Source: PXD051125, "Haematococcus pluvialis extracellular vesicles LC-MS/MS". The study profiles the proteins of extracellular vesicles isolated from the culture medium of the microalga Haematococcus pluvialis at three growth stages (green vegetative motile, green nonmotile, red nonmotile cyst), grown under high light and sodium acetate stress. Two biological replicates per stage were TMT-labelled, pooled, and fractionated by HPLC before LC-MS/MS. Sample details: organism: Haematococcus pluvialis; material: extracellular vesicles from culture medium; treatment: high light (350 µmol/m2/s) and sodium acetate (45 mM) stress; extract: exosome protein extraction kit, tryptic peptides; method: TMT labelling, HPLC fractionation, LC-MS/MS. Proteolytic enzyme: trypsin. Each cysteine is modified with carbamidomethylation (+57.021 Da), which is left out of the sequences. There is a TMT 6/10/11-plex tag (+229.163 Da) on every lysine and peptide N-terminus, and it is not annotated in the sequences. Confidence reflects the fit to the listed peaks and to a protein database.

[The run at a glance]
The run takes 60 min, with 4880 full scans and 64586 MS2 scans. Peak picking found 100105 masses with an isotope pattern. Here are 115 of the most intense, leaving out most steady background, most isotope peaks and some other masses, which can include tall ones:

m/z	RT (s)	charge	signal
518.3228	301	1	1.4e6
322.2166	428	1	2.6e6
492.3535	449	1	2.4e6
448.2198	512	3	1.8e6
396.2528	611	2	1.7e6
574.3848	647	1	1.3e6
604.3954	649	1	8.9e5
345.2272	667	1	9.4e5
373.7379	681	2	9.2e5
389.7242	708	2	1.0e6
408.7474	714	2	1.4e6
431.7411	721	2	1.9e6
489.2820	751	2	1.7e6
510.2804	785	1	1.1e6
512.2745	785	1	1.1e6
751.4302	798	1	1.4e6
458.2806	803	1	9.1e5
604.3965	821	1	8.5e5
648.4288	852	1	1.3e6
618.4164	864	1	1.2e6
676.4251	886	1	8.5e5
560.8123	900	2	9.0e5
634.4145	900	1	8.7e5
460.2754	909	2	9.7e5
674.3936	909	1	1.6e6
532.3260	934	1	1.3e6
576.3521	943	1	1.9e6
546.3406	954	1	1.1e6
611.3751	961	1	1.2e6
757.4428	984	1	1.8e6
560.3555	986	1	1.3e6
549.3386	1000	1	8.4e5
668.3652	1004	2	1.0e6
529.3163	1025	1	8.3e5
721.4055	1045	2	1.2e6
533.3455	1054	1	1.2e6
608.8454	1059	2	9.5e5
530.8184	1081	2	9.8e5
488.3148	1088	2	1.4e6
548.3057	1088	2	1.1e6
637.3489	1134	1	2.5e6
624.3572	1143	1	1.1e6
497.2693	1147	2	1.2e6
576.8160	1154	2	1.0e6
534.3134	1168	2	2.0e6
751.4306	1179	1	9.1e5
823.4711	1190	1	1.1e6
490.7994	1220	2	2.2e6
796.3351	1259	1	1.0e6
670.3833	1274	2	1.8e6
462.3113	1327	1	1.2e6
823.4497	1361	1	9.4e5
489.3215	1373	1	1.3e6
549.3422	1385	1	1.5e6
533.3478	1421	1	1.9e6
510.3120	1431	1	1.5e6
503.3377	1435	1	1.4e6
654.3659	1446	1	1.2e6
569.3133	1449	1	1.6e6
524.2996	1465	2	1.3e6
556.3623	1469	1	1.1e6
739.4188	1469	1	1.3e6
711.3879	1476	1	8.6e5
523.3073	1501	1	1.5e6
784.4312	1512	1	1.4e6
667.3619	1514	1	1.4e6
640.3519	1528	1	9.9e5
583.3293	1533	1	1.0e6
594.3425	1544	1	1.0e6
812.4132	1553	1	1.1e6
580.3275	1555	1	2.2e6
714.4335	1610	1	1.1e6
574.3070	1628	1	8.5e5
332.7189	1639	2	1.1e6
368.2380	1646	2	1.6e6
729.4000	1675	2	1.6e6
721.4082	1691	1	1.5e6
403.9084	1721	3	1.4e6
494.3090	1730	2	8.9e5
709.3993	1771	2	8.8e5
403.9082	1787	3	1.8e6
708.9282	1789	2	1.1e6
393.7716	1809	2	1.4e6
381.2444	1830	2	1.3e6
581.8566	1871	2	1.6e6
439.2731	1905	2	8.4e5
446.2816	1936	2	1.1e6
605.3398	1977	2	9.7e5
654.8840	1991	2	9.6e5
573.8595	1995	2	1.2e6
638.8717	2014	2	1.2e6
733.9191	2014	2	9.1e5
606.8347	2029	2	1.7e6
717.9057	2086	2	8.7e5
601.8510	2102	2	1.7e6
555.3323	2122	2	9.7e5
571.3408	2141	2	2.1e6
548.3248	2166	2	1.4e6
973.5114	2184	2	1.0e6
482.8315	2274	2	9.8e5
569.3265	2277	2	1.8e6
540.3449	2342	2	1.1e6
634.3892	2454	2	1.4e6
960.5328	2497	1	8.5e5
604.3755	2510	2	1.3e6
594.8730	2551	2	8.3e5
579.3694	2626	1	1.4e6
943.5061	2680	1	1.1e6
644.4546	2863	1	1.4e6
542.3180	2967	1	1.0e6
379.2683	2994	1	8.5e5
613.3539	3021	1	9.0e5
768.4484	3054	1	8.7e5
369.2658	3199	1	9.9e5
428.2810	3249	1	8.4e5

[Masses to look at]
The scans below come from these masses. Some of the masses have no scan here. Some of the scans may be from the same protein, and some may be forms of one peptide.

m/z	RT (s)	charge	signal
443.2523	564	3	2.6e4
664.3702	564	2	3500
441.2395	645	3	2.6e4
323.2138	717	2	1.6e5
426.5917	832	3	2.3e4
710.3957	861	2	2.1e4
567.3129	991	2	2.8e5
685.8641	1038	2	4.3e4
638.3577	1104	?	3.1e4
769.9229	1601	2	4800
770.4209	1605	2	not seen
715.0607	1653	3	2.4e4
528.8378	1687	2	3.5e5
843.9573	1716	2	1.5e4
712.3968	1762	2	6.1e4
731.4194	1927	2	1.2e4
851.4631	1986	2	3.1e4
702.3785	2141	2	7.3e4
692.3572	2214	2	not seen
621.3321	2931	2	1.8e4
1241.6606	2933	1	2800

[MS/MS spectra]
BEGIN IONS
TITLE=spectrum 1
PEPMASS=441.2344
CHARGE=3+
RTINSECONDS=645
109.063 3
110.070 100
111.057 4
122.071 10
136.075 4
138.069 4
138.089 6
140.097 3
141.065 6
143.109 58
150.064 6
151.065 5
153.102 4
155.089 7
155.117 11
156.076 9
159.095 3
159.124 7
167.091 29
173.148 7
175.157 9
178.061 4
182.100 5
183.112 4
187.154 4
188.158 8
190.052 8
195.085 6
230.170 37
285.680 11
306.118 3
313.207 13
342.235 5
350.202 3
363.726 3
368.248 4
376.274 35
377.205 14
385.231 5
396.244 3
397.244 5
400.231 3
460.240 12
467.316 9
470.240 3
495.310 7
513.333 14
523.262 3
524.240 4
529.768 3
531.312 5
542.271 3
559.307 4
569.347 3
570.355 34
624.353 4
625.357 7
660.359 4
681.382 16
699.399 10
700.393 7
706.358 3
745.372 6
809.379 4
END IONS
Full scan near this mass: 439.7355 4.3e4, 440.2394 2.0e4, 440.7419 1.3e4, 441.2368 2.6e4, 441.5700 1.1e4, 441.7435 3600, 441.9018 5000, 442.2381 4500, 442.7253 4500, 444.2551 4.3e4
Candidate: M[+15.9949]M[+15.9949]VEGHK [0.90]
Peak labels: 110.070 imm H; 230.170 intact tag; 285.680 y3^2+; 350.202 y4^2+; 376.274 y1; 377.205 b1; 460.240 b2-CH4SO; 513.333 y2; 524.240 b2; 559.307 b3-CH4SO; 570.355 y3; 681.382 y4-H2O; 699.399 y4; 745.372 b5-CH4SO; 809.379 b5

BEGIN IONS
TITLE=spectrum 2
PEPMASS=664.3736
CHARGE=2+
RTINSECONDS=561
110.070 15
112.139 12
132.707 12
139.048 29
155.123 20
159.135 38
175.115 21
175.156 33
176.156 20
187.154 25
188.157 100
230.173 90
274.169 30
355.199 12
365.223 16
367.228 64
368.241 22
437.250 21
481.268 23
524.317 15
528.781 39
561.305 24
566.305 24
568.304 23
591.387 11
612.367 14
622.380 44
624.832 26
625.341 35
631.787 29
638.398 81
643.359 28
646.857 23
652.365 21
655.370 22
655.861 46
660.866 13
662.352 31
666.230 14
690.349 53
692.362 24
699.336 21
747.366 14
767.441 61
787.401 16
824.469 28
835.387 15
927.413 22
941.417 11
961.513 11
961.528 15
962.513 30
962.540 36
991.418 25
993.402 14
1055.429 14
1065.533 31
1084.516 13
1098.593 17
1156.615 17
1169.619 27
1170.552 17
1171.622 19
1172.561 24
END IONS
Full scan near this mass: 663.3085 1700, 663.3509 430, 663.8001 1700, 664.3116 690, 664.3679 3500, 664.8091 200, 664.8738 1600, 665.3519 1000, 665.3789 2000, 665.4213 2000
Candidate: HHGEPPVAVR [0.98]
Peak labels: 110.070 imm H; 367.228 b1; 481.268 y9^2+; 524.317 y5-NH3; 561.305 b3; 568.304 b9-H2O^2+; 638.398 y6; 655.370 precursor-H2O^2+; 655.861 precursor-NH3^2+; 662.352 a4; 690.349 b4; 767.441 y7; 787.401 b5; 824.469 y8; 961.528 y9

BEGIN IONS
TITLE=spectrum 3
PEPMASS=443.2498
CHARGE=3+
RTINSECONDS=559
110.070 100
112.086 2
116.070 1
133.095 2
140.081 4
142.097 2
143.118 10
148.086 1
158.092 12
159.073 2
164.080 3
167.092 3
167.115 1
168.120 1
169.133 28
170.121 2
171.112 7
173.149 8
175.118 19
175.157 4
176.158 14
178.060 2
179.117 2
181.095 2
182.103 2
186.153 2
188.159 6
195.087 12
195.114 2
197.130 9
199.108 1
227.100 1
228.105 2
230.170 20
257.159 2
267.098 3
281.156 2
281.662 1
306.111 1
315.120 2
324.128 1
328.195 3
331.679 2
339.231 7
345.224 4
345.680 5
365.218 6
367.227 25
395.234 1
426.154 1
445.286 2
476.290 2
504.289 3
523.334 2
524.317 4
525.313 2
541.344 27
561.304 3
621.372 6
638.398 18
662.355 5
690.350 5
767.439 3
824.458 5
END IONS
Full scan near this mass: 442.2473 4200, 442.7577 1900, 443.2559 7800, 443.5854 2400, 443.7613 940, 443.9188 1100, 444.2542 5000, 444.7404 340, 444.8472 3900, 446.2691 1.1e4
The same neutral mass as scan 2, in a different charge state and at about the same time. Shared peaks include scan 2's b1, b3, b4, y6, y7 and y8.
Candidate: HHGEPPVAVR [0.99]
Peak labels: 110.070 imm H; 112.086 imm R-NH3; 143.118 int(VA-CO); 158.092 y1-NH3; 167.092 int(HG-CO); 169.133 int(PV-CO); 171.112 int(VA); 175.118 y1; 195.087 int(HG); 197.130 int(PV); 199.108 int(EP-CO); 227.100 int(EP); 230.170 intact tag; 257.159 y2-NH3; 281.156 b3^2+; 324.128 int(HGE); 328.195 y3-NH3; 339.231 a1; 345.224 y3; 345.680 b4^2+; 365.218 int(PPVA); 367.227 b1; 476.290 a2; 504.289 b2; 524.317 y5-NH3; 541.344 y5; 561.304 b3; 621.372 y6-NH3; 638.398 y6; 662.355 a4; 690.350 b4; 767.439 y7; 824.458 y8

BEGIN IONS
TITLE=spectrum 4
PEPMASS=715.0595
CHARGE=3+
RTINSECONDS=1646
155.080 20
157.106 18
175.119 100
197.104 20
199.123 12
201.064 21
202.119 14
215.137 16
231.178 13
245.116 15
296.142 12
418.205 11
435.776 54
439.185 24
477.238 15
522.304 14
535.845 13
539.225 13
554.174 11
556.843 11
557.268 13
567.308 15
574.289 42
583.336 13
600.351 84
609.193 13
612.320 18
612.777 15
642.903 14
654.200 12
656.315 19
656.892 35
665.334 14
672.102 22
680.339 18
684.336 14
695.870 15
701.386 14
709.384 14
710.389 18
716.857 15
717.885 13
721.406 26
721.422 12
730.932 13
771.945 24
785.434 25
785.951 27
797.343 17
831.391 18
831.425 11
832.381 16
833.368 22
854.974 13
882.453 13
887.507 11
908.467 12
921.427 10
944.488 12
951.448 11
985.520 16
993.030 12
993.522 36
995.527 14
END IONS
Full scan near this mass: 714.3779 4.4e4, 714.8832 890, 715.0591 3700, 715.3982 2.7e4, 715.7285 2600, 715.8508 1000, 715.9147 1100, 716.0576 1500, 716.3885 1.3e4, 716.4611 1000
Candidate: AKPDELSIEQPGASSR [0.99]
Peak labels: 157.106 y1-H2O; 175.119 y1; 435.776 b4^2+; 477.238 y5; 556.843 b6^2+; 557.268 y6-NH3; 574.289 y6; 600.351 b7^2+; 656.892 b8^2+; 684.336 y7-H2O; 709.384 precursor-NH3^3+; 721.422 b9^2+; 785.434 b10^2+; 831.391 y8; 944.488 y9

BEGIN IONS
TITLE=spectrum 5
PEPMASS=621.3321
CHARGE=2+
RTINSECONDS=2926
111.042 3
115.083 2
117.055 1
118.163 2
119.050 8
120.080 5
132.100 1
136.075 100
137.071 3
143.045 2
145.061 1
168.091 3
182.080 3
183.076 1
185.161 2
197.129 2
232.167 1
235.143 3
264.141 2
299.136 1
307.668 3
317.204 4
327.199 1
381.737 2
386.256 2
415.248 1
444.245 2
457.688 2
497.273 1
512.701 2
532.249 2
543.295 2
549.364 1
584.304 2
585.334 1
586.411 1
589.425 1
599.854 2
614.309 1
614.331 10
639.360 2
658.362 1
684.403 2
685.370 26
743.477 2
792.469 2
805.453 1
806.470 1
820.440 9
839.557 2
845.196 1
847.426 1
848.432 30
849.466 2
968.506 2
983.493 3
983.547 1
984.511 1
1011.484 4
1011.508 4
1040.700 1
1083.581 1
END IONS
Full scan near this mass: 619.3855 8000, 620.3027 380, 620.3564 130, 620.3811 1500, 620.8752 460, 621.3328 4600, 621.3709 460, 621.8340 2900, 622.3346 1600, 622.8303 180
Candidate: SPEAAYYVL [0.99]
Peak labels: 132.100 y1; 136.075 imm Y; 317.204 b1; 386.256 a2; 543.295 b3; 614.331 b4; 685.370 b5; 820.440 a6; 848.432 b6

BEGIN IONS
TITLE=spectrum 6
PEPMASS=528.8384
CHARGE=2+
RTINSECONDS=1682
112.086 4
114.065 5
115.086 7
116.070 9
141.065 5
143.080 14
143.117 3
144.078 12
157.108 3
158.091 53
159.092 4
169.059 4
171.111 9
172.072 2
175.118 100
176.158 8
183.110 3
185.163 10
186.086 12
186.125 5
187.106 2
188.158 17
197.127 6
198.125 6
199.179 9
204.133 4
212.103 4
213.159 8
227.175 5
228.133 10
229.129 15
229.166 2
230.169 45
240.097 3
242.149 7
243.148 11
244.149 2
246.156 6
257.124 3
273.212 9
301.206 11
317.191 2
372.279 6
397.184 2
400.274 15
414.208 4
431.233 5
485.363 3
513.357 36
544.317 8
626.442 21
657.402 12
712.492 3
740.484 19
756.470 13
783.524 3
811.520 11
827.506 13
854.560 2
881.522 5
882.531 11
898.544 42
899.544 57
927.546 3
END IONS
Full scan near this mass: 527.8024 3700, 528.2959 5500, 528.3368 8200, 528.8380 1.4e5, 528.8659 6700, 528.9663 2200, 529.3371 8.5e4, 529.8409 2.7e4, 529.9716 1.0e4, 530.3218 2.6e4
Candidate: AVLINAAR [0.99]
Peak labels: 112.086 imm R-NH3; 115.086 int(AA-CO); 143.080 int(AA); 157.108 y1-H2O; 158.091 y1-NH3; 175.118 y1; 185.163 int(VL-CO); 186.086 int(NA); 199.179 int(LI-CO); 213.159 int(VL); 227.175 int(LI); 228.133 int(IN); 229.129 y2-NH3; 230.169 intact tag; 246.156 y2; 257.124 int(NAA); 273.212 a1; 301.206 b1; 317.191 y3; 372.279 a2; 400.274 b2; 414.208 y4-NH3; 431.233 y4; 485.363 a3; 513.357 b3; 544.317 y5; 626.442 b4; 657.402 y6; 712.492 a5; 740.484 b5; 756.470 y7; 783.524 a6; 811.520 b6

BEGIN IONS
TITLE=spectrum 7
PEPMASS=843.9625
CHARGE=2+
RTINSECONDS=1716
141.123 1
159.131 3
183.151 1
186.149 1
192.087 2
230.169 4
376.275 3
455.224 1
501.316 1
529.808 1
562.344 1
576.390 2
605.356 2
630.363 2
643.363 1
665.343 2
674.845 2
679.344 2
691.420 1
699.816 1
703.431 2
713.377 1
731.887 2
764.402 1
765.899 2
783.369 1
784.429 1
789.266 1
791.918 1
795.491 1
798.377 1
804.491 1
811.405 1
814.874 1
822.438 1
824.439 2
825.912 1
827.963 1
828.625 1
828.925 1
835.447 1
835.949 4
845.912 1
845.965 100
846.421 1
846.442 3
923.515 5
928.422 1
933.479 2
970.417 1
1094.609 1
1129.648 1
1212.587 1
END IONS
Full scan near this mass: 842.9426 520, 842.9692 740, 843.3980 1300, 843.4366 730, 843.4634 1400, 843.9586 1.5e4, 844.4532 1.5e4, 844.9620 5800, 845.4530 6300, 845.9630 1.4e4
Candidate: SNYAVGYNNVK [0.70]
Peak labels: 230.169 intact tag; 376.275 y1; 665.343 b4; 703.431 y4; 764.402 b5; 835.447 precursor-NH3^2+; 923.515 y6; 1212.587 b9

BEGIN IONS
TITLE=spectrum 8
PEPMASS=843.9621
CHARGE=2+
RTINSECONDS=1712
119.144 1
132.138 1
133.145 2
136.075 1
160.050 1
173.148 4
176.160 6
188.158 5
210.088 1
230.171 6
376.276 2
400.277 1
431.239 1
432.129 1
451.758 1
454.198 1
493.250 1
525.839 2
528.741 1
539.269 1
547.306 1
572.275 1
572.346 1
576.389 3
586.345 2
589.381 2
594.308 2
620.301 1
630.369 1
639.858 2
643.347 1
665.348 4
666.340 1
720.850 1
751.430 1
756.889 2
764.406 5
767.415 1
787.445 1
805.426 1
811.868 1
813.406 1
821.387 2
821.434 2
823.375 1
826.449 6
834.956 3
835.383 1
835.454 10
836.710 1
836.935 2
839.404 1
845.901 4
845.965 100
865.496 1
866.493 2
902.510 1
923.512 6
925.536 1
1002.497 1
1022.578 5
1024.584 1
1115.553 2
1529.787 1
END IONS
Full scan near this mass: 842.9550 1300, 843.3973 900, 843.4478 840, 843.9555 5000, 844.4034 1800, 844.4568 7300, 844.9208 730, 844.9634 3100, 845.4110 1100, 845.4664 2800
Candidate: SNYAVGYNNVK [0.99]
Peak labels: 136.075 imm Y; 230.171 intact tag; 376.276 y1; 431.239 b2; 547.306 y8^2+; 589.381 y3; 594.308 b3; 665.348 b4; 764.406 b5; 821.434 b6; 834.956 precursor-H2O^2+; 835.454 precursor-NH3^2+; 866.493 y5; 923.512 y6; 1022.578 y7

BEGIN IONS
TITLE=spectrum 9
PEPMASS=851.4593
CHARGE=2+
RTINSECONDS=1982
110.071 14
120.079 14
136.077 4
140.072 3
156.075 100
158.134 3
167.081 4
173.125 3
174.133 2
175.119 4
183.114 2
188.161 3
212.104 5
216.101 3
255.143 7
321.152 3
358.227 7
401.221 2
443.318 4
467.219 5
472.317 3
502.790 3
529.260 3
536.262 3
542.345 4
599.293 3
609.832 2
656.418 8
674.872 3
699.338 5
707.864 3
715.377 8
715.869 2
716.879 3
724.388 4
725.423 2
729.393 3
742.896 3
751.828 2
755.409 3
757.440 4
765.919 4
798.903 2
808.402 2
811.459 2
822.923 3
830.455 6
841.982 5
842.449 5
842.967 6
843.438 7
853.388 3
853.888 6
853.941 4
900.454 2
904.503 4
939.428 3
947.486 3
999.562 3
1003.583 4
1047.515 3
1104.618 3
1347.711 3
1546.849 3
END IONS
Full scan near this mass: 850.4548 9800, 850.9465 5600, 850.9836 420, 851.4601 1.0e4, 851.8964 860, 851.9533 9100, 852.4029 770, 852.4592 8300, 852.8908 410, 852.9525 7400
Candidate: QIASQFVTNQTVH [0.99]
Peak labels: 110.071 imm H; 120.079 imm F; 156.075 y1; 255.143 y2; 358.227 b1; 443.318 a2; 467.219 y4-NH3; 542.345 b3; 699.338 y6; 757.440 b5; 842.449 precursor-H2O^2+; 904.503 b6; 1003.583 b7; 1104.618 b8; 1546.849 b12

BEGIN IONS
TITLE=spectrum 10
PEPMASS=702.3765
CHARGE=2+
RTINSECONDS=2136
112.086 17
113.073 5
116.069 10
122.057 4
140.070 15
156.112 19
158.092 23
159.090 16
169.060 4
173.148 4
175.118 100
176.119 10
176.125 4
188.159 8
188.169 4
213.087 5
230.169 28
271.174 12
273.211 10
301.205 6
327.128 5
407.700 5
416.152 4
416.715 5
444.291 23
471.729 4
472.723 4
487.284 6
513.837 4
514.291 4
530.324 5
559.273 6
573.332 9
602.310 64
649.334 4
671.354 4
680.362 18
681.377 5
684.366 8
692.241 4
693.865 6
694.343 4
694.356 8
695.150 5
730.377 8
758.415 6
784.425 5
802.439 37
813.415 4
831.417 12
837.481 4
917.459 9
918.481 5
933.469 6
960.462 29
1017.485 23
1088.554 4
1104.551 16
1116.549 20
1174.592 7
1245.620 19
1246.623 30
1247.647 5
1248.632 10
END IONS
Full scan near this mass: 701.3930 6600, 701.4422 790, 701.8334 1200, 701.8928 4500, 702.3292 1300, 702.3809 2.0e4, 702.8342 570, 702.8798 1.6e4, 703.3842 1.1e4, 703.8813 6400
Candidate: AWDQTEGVLR [0.99]
Peak labels: 112.086 imm R-NH3; 158.092 y1-NH3; 159.090 imm W; 175.118 y1; 230.169 intact tag; 271.174 y2-NH3; 273.211 a1; 301.205 b1; 444.291 y4; 487.284 b2; 573.332 y5; 602.310 b3; 693.865 precursor-NH3^2+; 784.425 y7-H2O; 802.439 y7; 831.417 b5; 917.459 y8; 960.462 b6; 1017.485 b7; 1088.554 a8; 1116.549 b8

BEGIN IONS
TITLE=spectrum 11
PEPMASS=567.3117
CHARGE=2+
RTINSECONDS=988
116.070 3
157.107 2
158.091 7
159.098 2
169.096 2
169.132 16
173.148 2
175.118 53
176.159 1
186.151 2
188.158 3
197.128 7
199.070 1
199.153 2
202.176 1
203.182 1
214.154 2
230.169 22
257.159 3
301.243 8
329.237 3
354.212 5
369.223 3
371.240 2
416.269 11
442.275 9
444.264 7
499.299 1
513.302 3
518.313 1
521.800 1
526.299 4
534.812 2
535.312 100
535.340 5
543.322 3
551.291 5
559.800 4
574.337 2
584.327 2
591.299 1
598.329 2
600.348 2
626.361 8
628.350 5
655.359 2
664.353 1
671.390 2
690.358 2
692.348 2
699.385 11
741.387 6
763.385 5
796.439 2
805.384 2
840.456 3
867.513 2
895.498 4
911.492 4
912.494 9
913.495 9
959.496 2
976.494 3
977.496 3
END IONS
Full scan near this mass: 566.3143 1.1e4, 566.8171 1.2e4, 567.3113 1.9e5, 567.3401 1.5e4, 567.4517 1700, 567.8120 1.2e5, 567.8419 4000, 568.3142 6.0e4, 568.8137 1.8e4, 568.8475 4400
Candidate: VDM[+15.9949]TAPVR [0.99]
Peak labels: 157.107 y1-H2O; 158.091 y1-NH3; 175.118 y1; 230.169 intact tag; 257.159 y2-NH3; 301.243 a1; 329.237 b1; 354.212 y3-NH3; 371.240 y3; 416.269 a2; 442.275 y4; 444.264 b2; 526.299 y5-NH3; 535.312 precursor-CH4SO^2+; 543.322 y5; 591.299 b3; 626.361 y6-CH4SO; 628.350 b4-CH4SO; 664.353 a4; 690.358 y6; 692.348 b4; 699.385 b5-CH4SO; 741.387 y7-CH4SO; 763.385 b5; 796.439 b6-CH4SO; 805.384 y7; 959.496 b7

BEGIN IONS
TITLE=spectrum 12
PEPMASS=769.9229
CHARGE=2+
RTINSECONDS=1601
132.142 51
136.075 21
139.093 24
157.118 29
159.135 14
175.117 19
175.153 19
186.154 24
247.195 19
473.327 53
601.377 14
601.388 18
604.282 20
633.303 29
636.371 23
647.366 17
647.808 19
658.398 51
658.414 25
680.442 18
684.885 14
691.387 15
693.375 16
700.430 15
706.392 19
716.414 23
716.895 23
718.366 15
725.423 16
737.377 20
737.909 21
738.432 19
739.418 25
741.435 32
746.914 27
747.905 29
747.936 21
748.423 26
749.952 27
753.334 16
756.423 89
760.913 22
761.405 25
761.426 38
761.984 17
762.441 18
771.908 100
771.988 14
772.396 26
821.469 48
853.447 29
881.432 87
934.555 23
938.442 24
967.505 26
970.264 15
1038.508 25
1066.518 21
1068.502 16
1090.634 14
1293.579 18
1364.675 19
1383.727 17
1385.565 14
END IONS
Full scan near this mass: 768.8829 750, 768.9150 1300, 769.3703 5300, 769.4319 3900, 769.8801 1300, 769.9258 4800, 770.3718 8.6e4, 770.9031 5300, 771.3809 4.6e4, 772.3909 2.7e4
Candidate: NTCLYGGAPK [0.99]
Peak labels: 136.075 imm Y; 473.327 y2; 601.388 y4; 658.414 y5; 718.366 b4; 760.913 precursor-H2O^2+; 761.405 precursor-NH3^2+; 821.469 y6; 853.447 a5; 881.432 b5; 934.555 y7; 938.442 b6; 1066.518 b8

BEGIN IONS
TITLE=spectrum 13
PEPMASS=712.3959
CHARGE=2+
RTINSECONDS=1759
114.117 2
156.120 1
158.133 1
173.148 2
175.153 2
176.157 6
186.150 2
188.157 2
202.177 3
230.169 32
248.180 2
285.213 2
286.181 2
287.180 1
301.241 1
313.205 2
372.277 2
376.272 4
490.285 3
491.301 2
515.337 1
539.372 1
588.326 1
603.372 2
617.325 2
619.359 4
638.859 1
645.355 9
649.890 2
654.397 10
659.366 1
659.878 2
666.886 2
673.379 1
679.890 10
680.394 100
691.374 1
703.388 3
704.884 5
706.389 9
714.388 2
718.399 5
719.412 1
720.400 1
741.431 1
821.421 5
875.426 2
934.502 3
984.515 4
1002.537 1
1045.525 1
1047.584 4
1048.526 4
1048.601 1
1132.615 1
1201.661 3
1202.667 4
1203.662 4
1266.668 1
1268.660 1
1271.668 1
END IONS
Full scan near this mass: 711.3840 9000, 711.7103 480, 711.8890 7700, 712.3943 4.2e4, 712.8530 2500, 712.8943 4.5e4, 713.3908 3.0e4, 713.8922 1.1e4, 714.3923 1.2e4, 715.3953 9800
Candidate: M[+15.9949]LLDSGADK [0.99]
Peak labels: 230.169 intact tag; 376.272 y1; 490.285 b2; 491.301 y2; 539.372 b3-CH4SO; 603.372 b3; 619.359 y4; 654.397 b4-CH4SO; 680.394 precursor-CH4SO^2+; 703.388 precursor-H2O^2+; 706.389 y5; 718.399 b4; 741.431 b5-CH4SO; 821.421 y6; 934.502 y7; 984.515 b8-CH4SO; 1047.584 y8; 1048.526 b8

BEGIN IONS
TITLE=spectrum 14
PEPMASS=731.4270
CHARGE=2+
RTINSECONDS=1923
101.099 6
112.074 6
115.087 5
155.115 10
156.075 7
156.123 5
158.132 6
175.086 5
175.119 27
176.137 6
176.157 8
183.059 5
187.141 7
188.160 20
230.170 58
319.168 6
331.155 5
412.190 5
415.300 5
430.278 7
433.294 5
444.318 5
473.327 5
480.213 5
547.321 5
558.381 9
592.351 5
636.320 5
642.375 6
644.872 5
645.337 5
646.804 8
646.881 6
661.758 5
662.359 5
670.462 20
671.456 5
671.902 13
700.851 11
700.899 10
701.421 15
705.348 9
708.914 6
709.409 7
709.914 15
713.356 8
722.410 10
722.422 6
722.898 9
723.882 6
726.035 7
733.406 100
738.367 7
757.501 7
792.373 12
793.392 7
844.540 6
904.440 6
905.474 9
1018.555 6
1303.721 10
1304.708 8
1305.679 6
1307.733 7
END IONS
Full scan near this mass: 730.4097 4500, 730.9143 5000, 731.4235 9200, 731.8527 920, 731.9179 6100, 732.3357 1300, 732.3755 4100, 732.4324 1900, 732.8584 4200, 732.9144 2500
Candidate: TILISSPTSASR [0.85]
Peak labels: 175.119 y1; 230.170 intact tag; 670.462 b4; 705.348 y7; 722.422 precursor-H2O^2+; 757.501 b5; 792.373 y8; 844.540 b6; 905.474 y9; 1018.555 y10

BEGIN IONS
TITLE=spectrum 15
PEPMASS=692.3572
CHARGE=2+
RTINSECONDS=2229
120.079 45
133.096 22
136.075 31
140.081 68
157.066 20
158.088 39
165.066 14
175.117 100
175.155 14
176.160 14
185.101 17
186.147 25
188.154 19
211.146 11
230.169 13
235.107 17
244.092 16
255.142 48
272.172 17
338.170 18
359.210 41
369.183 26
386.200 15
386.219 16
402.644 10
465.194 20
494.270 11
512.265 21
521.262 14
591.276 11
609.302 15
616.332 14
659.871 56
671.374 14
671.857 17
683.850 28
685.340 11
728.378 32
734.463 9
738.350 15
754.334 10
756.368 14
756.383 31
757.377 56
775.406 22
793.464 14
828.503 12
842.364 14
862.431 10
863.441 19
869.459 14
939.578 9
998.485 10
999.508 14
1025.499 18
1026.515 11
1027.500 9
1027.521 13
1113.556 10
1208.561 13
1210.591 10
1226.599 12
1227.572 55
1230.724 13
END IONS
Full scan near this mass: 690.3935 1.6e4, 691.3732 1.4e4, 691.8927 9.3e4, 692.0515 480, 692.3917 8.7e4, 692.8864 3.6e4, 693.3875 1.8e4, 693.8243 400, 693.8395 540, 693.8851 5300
Candidate: EYSFLENPR [0.99]
Peak labels: 120.079 imm F; 136.075 imm Y; 175.117 y1; 230.169 intact tag; 255.142 y2-NH3; 272.172 y2; 359.210 b1; 369.183 y3-NH3; 386.219 y3; 494.270 a2; 609.302 b3; 683.850 precursor-NH3^2+; 728.378 a4; 738.350 b4-H2O; 756.383 b4; 775.406 y6; 862.431 y7; 869.459 b5; 998.485 b6; 1025.499 y8

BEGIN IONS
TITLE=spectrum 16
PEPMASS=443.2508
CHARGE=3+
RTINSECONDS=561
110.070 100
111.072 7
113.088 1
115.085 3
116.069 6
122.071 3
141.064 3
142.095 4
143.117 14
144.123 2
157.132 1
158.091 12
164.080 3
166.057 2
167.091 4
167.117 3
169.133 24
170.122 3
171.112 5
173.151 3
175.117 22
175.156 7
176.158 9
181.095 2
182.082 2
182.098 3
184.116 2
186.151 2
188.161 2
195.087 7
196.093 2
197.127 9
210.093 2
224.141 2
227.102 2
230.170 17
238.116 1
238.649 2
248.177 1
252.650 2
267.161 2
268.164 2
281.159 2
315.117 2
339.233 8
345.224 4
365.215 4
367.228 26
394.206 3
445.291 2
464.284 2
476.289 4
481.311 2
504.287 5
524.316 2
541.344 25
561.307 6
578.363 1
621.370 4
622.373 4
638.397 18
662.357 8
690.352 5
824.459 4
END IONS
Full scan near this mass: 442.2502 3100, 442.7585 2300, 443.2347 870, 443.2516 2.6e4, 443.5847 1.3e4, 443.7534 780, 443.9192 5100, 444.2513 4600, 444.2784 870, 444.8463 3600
The same neutral mass as scan 2, in a different charge state and at about the same time. Shared peaks include scan 2's b1, b3, b4, y6 and y8.
Candidate: HHGEPPVAVR [0.99]
Peak labels: 110.070 imm H; 111.072 imm H 13C; 143.117 int(VA-CO); 158.091 y1-NH3; 167.091 int(HG-CO); 169.133 int(PV-CO); 171.112 int(VA); 175.117 y1; 184.116 b1^2+; 195.087 int(HG); 197.127 int(PV); 227.102 int(EP); 230.170 intact tag; 252.650 b2^2+; 268.164 int(PVA); 281.159 b3^2+; 339.233 a1; 345.224 y3; 365.215 int(PPVA); 367.228 b1; 394.206 b5^2+; 464.284 int(PPVAV); 476.289 a2; 504.287 b2; 524.316 y5-NH3; 541.344 y5; 561.307 b3; 621.370 y6-NH3; 638.397 y6; 662.357 a4; 690.352 b4; 824.459 y8

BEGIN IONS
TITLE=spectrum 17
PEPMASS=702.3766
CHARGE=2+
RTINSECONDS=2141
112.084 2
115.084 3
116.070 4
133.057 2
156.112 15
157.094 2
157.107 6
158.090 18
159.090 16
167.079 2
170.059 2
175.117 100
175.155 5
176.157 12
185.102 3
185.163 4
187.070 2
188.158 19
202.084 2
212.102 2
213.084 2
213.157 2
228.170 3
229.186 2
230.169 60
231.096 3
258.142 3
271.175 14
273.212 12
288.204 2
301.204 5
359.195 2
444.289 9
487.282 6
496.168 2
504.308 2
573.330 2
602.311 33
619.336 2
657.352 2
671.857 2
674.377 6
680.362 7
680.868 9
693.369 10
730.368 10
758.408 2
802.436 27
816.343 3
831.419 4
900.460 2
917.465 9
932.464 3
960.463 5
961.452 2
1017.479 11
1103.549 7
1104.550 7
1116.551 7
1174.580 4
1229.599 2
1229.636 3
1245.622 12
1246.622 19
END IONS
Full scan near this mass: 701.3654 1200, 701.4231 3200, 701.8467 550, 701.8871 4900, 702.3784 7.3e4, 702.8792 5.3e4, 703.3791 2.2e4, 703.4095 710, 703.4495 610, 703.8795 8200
Same precursor as scan 10 and at about the same time. Recurring here: scan 10's b6, b7, b8, y1, y4, y5, y7 and y8.
Candidate: AWDQTEGVLR [0.99]
Peak labels: 157.107 y1-H2O; 158.090 y1-NH3; 159.090 imm W; 175.117 y1; 185.163 int(VL-CO); 187.070 int(EG); 213.084 int(TE-H2O); 213.157 int(VL); 230.169 intact tag; 231.096 int(TE); 271.175 y2-NH3; 273.212 a1; 288.204 y2; 301.204 b1; 444.289 y4; 487.282 b2; 573.330 y5; 602.311 b3; 657.352 y6-NH3; 674.377 y6; 693.369 precursor-H2O^2+; 730.368 b4; 802.436 y7; 831.419 b5; 900.460 y8-NH3; 917.465 y8; 932.464 a6; 960.463 b6; 1017.479 b7; 1103.549 y9; 1104.550 y9 13C; 1116.551 b8; 1229.636 b9

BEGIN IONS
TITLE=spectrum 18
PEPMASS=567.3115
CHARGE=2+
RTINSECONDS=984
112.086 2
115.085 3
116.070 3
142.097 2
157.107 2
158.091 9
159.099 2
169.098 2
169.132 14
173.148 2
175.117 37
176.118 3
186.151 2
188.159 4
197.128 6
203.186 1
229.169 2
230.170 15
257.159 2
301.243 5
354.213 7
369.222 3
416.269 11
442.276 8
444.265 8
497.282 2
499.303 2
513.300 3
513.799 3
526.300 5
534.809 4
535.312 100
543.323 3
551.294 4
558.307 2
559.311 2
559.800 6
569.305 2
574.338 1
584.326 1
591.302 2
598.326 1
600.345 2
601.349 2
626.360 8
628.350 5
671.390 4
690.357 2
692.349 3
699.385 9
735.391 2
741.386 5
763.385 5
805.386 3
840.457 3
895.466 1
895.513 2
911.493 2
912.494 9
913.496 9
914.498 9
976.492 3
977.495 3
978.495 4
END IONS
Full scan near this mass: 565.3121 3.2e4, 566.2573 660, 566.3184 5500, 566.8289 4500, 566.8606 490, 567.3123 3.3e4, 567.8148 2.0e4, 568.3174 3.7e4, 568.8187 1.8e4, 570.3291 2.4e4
Same precursor as scan 11 and at about the same time. Shared peaks include scan 11's b3, b4, b5, y1, y4, y5, y6 and y7.
Candidate: VDM[+15.9949]TAPVR [0.99]
Peak labels: 112.086 imm R-NH3; 157.107 y1-H2O; 158.091 y1-NH3; 175.117 y1; 176.118 y1 13C; 230.170 intact tag; 257.159 y2-NH3; 301.243 a1; 354.213 y3-NH3; 416.269 a2; 442.276 y4; 444.265 b2; 526.300 y5-NH3; 535.312 precursor-CH4SO^2+; 543.323 y5; 558.307 precursor-H2O^2+; 591.302 b3; 626.360 y6-CH4SO; 628.350 b4-CH4SO; 690.357 y6; 692.349 b4; 699.385 b5-CH4SO; 735.391 a5; 741.386 y7-CH4SO; 763.385 b5; 805.386 y7; 895.513 b7-CH4SO

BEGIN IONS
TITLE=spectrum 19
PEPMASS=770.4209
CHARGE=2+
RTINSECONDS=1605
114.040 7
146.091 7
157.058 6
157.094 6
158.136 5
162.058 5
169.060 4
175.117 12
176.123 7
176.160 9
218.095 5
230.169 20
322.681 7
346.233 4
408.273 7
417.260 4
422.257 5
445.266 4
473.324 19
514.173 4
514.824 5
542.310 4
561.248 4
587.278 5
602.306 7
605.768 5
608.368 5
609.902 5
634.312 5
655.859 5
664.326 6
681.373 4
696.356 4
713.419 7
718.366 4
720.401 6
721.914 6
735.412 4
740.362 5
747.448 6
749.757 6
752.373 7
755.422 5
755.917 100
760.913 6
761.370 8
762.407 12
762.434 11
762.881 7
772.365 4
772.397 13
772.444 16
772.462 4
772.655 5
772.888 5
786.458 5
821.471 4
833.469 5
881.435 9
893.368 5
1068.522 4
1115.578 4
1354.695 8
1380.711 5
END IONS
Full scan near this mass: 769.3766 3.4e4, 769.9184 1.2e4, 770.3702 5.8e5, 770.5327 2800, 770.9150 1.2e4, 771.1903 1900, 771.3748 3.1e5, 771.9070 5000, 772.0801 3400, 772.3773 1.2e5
Candidate: NTCLYGGAPK via the M+1 peak [0.45]
Peak labels: 230.169 intact tag; 417.260 a2; 445.266 b2; 473.324 y2; 587.278 b3-H2O; 718.366 b4; 760.913 precursor-H2O^2+; 821.471 y6; 881.435 b5

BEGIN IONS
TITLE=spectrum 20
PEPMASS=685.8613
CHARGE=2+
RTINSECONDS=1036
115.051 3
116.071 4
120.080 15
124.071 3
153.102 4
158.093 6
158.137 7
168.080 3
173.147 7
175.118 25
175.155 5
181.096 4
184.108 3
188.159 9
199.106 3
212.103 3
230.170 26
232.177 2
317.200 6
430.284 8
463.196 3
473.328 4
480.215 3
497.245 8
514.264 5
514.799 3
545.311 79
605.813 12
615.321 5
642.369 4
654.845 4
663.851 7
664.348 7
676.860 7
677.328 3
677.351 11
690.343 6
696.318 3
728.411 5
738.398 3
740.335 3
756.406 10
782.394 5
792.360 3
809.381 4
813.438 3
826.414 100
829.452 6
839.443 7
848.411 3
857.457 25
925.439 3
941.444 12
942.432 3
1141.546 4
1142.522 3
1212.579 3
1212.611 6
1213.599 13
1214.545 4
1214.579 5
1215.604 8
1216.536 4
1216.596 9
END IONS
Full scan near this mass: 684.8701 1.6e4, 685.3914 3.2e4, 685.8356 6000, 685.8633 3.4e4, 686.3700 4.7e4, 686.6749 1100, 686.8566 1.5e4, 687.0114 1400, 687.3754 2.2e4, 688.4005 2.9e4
Candidate: SLDPNTPNQR [0.99]
Peak labels: 158.093 y1-NH3; 175.118 y1; 181.096 int(TP-H2O); 184.108 int(PN-CO); 199.106 int(TP); 212.103 int(PN); 230.170 intact tag; 317.200 b1; 430.284 b2; 497.245 y4-NH3; 514.264 y4; 545.311 b3; 615.321 y5; 642.369 b4; 676.860 precursor-H2O^2+; 677.351 precursor-NH3^2+; 728.411 a5; 738.398 b5-H2O; 756.406 b5; 809.381 y7-NH3; 826.414 y7; 829.452 a6; 839.443 b6-H2O; 857.457 b6; 941.444 y8

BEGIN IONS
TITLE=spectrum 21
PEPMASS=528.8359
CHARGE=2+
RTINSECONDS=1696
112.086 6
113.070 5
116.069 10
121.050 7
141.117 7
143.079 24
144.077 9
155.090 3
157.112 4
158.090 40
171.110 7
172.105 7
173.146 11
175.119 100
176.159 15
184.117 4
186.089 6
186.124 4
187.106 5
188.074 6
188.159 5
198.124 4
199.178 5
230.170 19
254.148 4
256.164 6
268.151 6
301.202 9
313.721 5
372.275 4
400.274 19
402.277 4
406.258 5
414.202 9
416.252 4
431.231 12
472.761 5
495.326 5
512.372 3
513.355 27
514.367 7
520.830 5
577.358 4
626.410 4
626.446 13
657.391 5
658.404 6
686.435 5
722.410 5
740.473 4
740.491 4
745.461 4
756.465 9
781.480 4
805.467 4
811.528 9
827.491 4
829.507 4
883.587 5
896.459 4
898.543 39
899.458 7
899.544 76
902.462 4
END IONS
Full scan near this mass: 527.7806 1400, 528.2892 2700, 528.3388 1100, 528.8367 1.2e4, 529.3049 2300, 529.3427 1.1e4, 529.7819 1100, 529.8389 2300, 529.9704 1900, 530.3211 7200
The same precursor as scan 6 and at about the same time. Shared peaks include that scan's b3, b4, b5, b6, y1, y4, y6 and y7.
Candidate: AVLINAAR [0.99]
Peak labels: 112.086 imm R-NH3; 158.090 y1-NH3; 175.119 y1; 230.170 intact tag; 301.202 b1; 372.275 a2; 400.274 b2; 414.202 y4-NH3; 431.231 y4; 513.355 b3; 626.446 b4; 657.391 y6; 740.491 b5; 756.465 y7; 811.528 b6

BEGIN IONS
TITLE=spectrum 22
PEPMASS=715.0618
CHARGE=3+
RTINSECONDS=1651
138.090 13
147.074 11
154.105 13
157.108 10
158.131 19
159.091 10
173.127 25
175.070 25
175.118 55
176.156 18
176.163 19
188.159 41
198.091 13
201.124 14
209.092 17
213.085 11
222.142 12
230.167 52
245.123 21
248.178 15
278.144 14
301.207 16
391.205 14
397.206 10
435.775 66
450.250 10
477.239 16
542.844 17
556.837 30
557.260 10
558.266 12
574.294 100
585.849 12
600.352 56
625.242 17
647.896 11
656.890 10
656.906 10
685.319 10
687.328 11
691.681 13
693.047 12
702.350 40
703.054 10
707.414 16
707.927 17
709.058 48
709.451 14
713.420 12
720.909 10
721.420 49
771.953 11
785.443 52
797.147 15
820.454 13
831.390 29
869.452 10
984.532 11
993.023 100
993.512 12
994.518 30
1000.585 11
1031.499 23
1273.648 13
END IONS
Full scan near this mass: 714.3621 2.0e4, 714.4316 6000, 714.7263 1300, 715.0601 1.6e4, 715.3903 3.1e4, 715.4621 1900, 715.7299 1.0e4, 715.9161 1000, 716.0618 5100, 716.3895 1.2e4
Same precursor as scan 4 and at about the same time. Shared peaks include that scan's b7^2+, b8^2+, b9^2+, b10^2+, y1, y5, y6 and y8.
Candidate: AKPDELSIEQPGASSR [0.99]
Peak labels: 147.074 int(SS-CO); 157.108 y1-H2O; 173.127 int(LS-CO); 175.070 int(SS); 175.118 y1; 201.124 int(LS); 213.085 int(PD); 230.167 intact tag; 245.123 y2-NH3; 301.207 b1; 435.775 b4^2+; 477.239 y5; 556.837 b6^2+; 557.260 y6-NH3; 574.294 y6; 600.352 b7^2+; 647.896 b8-H2O^2+; 656.890 b8^2+; 685.319 y7-NH3; 702.350 y7; 709.058 precursor-H2O^3+; 721.420 b9^2+; 785.443 b10^2+; 831.390 y8; 1031.499 y10; 1273.648 y12

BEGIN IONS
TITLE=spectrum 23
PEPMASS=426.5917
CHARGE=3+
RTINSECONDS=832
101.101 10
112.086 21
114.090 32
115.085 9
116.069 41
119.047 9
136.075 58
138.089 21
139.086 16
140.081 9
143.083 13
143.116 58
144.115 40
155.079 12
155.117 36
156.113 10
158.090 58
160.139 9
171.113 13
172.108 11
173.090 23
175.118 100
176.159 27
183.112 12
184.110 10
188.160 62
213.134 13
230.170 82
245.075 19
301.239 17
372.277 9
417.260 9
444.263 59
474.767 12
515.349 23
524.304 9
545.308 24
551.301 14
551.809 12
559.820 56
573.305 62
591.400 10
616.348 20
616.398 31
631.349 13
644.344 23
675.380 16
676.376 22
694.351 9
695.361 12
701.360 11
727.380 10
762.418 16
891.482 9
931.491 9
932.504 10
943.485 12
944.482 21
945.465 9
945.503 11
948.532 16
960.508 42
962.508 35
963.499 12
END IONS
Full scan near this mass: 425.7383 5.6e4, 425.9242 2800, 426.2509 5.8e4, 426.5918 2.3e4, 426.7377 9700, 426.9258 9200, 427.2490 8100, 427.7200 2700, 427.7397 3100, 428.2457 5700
Candidate: VDEATKR via the M+1 peak [0.95]
Peak labels: 112.086 imm R-NH3; 158.090 y1-NH3; 175.118 y1; 230.170 intact tag; 301.239 a1; 444.263 b2; 474.767 y6^2+; 515.349 y2-NH3; 545.308 a3; 573.305 b3; 616.348 a4; 616.398 y3-NH3; 644.344 b4; 727.380 b5-H2O; 931.491 y6-NH3; 948.532 y6

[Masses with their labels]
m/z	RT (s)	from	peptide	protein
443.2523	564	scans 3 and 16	HHGEPPVAVR	D-isomer specific 2-hydroxyacid dehydrogenase NAD-binding domain-containing protein (A0A699Y7I6)
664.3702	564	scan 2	HHGEPPVAVR	D-isomer specific 2-hydroxyacid dehydrogenase NAD-binding domain-containing protein (A0A699Y7I6)
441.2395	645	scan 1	M[+15.9949]M[+15.9949]VEGHK	D-isomer specific 2-hydroxyacid dehydrogenase NAD-binding domain-containing protein (A0A699Y7I6)
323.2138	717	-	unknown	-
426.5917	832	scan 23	VDEATKR via the M+1 peak	D-isomer specific 2-hydroxyacid dehydrogenase NAD-binding domain-containing protein (A0A699Y7I6)
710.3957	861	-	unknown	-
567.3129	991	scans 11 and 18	VDM[+15.9949]TAPVR	Heme-binding protein 2 (A0A699ZNE2)
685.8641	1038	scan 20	SLDPNTPNQR	Uncharacterized protein (A0A699ZD74)
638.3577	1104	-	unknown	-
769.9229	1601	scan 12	NTCLYGGAPK	RNA helicase (A0A699ZHN5)
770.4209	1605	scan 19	NTCLYGGAPK via the M+1 peak (only a guess)	RNA helicase (A0A699ZHN5), if the peptide is right
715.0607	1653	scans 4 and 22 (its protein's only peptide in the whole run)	AKPDELSIEQPGASSR	Uncharacterized protein (A0A6A0AE89) (rests on one peptide)
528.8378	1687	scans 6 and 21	AVLINAAR	D-isomer specific 2-hydroxyacid dehydrogenase NAD-binding domain-containing protein (A0A699Y7I6)
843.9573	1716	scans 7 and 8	SNYAVGYNNVK	D-isomer specific 2-hydroxyacid dehydrogenase NAD-binding domain-containing protein (A0A699Y7I6)
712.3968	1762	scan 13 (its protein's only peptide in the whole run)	M[+15.9949]LLDSGADK	Uncharacterized protein (A0A699YNK1) (rests on one peptide)
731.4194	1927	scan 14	TILISSPTSASR	Uncharacterized protein (A0A699ZD74)
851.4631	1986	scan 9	QIASQFVTNQTVH	RNA helicase (A0A699ZHN5)
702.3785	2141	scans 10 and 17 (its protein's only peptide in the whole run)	AWDQTEGVLR	ER membrane protein complex subunit 1 (A0A699YK06) (rests on one peptide)
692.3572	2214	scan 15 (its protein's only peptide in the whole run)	EYSFLENPR	Nucleotide-diphospho-sugar transferase domain-containing protein (A0A699ZQ18) (rests on one peptide)
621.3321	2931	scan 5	SPEAAYYVL	Heme-binding protein 2 (A0A699ZNE2)
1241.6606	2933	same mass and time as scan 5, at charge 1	SPEAAYYVL	Heme-binding protein 2 (A0A699ZNE2)

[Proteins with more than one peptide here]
- Scans 1, 2, 3, 6, 8, 16, 21 and 23: 5 peptides of D-isomer specific 2-hydroxyacid dehydrogenase NAD-binding domain-containing protein (HaLaN_00704, A0A699Y7I6, Haematococcus lacustris). These scans cover residues 31-48, 106-112, 139-148 and 189-196 of its 311 residues. Scan 7 may belong here too.
- Scans 5, 11 and 18: 2 peptides of Heme-binding protein 2 (HaLaN_17570, A0A699ZNE2, Haematococcus lacustris). These scans cover residues 3-10 and 55-63 of its 77 residues.
- Scans 9 and 12: 2 peptides of RNA helicase (HaLaN_18775, A0A699ZHN5, Haematococcus lacustris). These scans cover residues 75-84 and 149-161 of its 716 residues. Scan 19 may belong here too.
- Scans 14 and 20: 2 peptides of Uncharacterized protein (HaLaN_13688, A0A699ZD74, Haematococcus lacustris). These scans cover residues 145-154 and 337-348 of its 475 residues.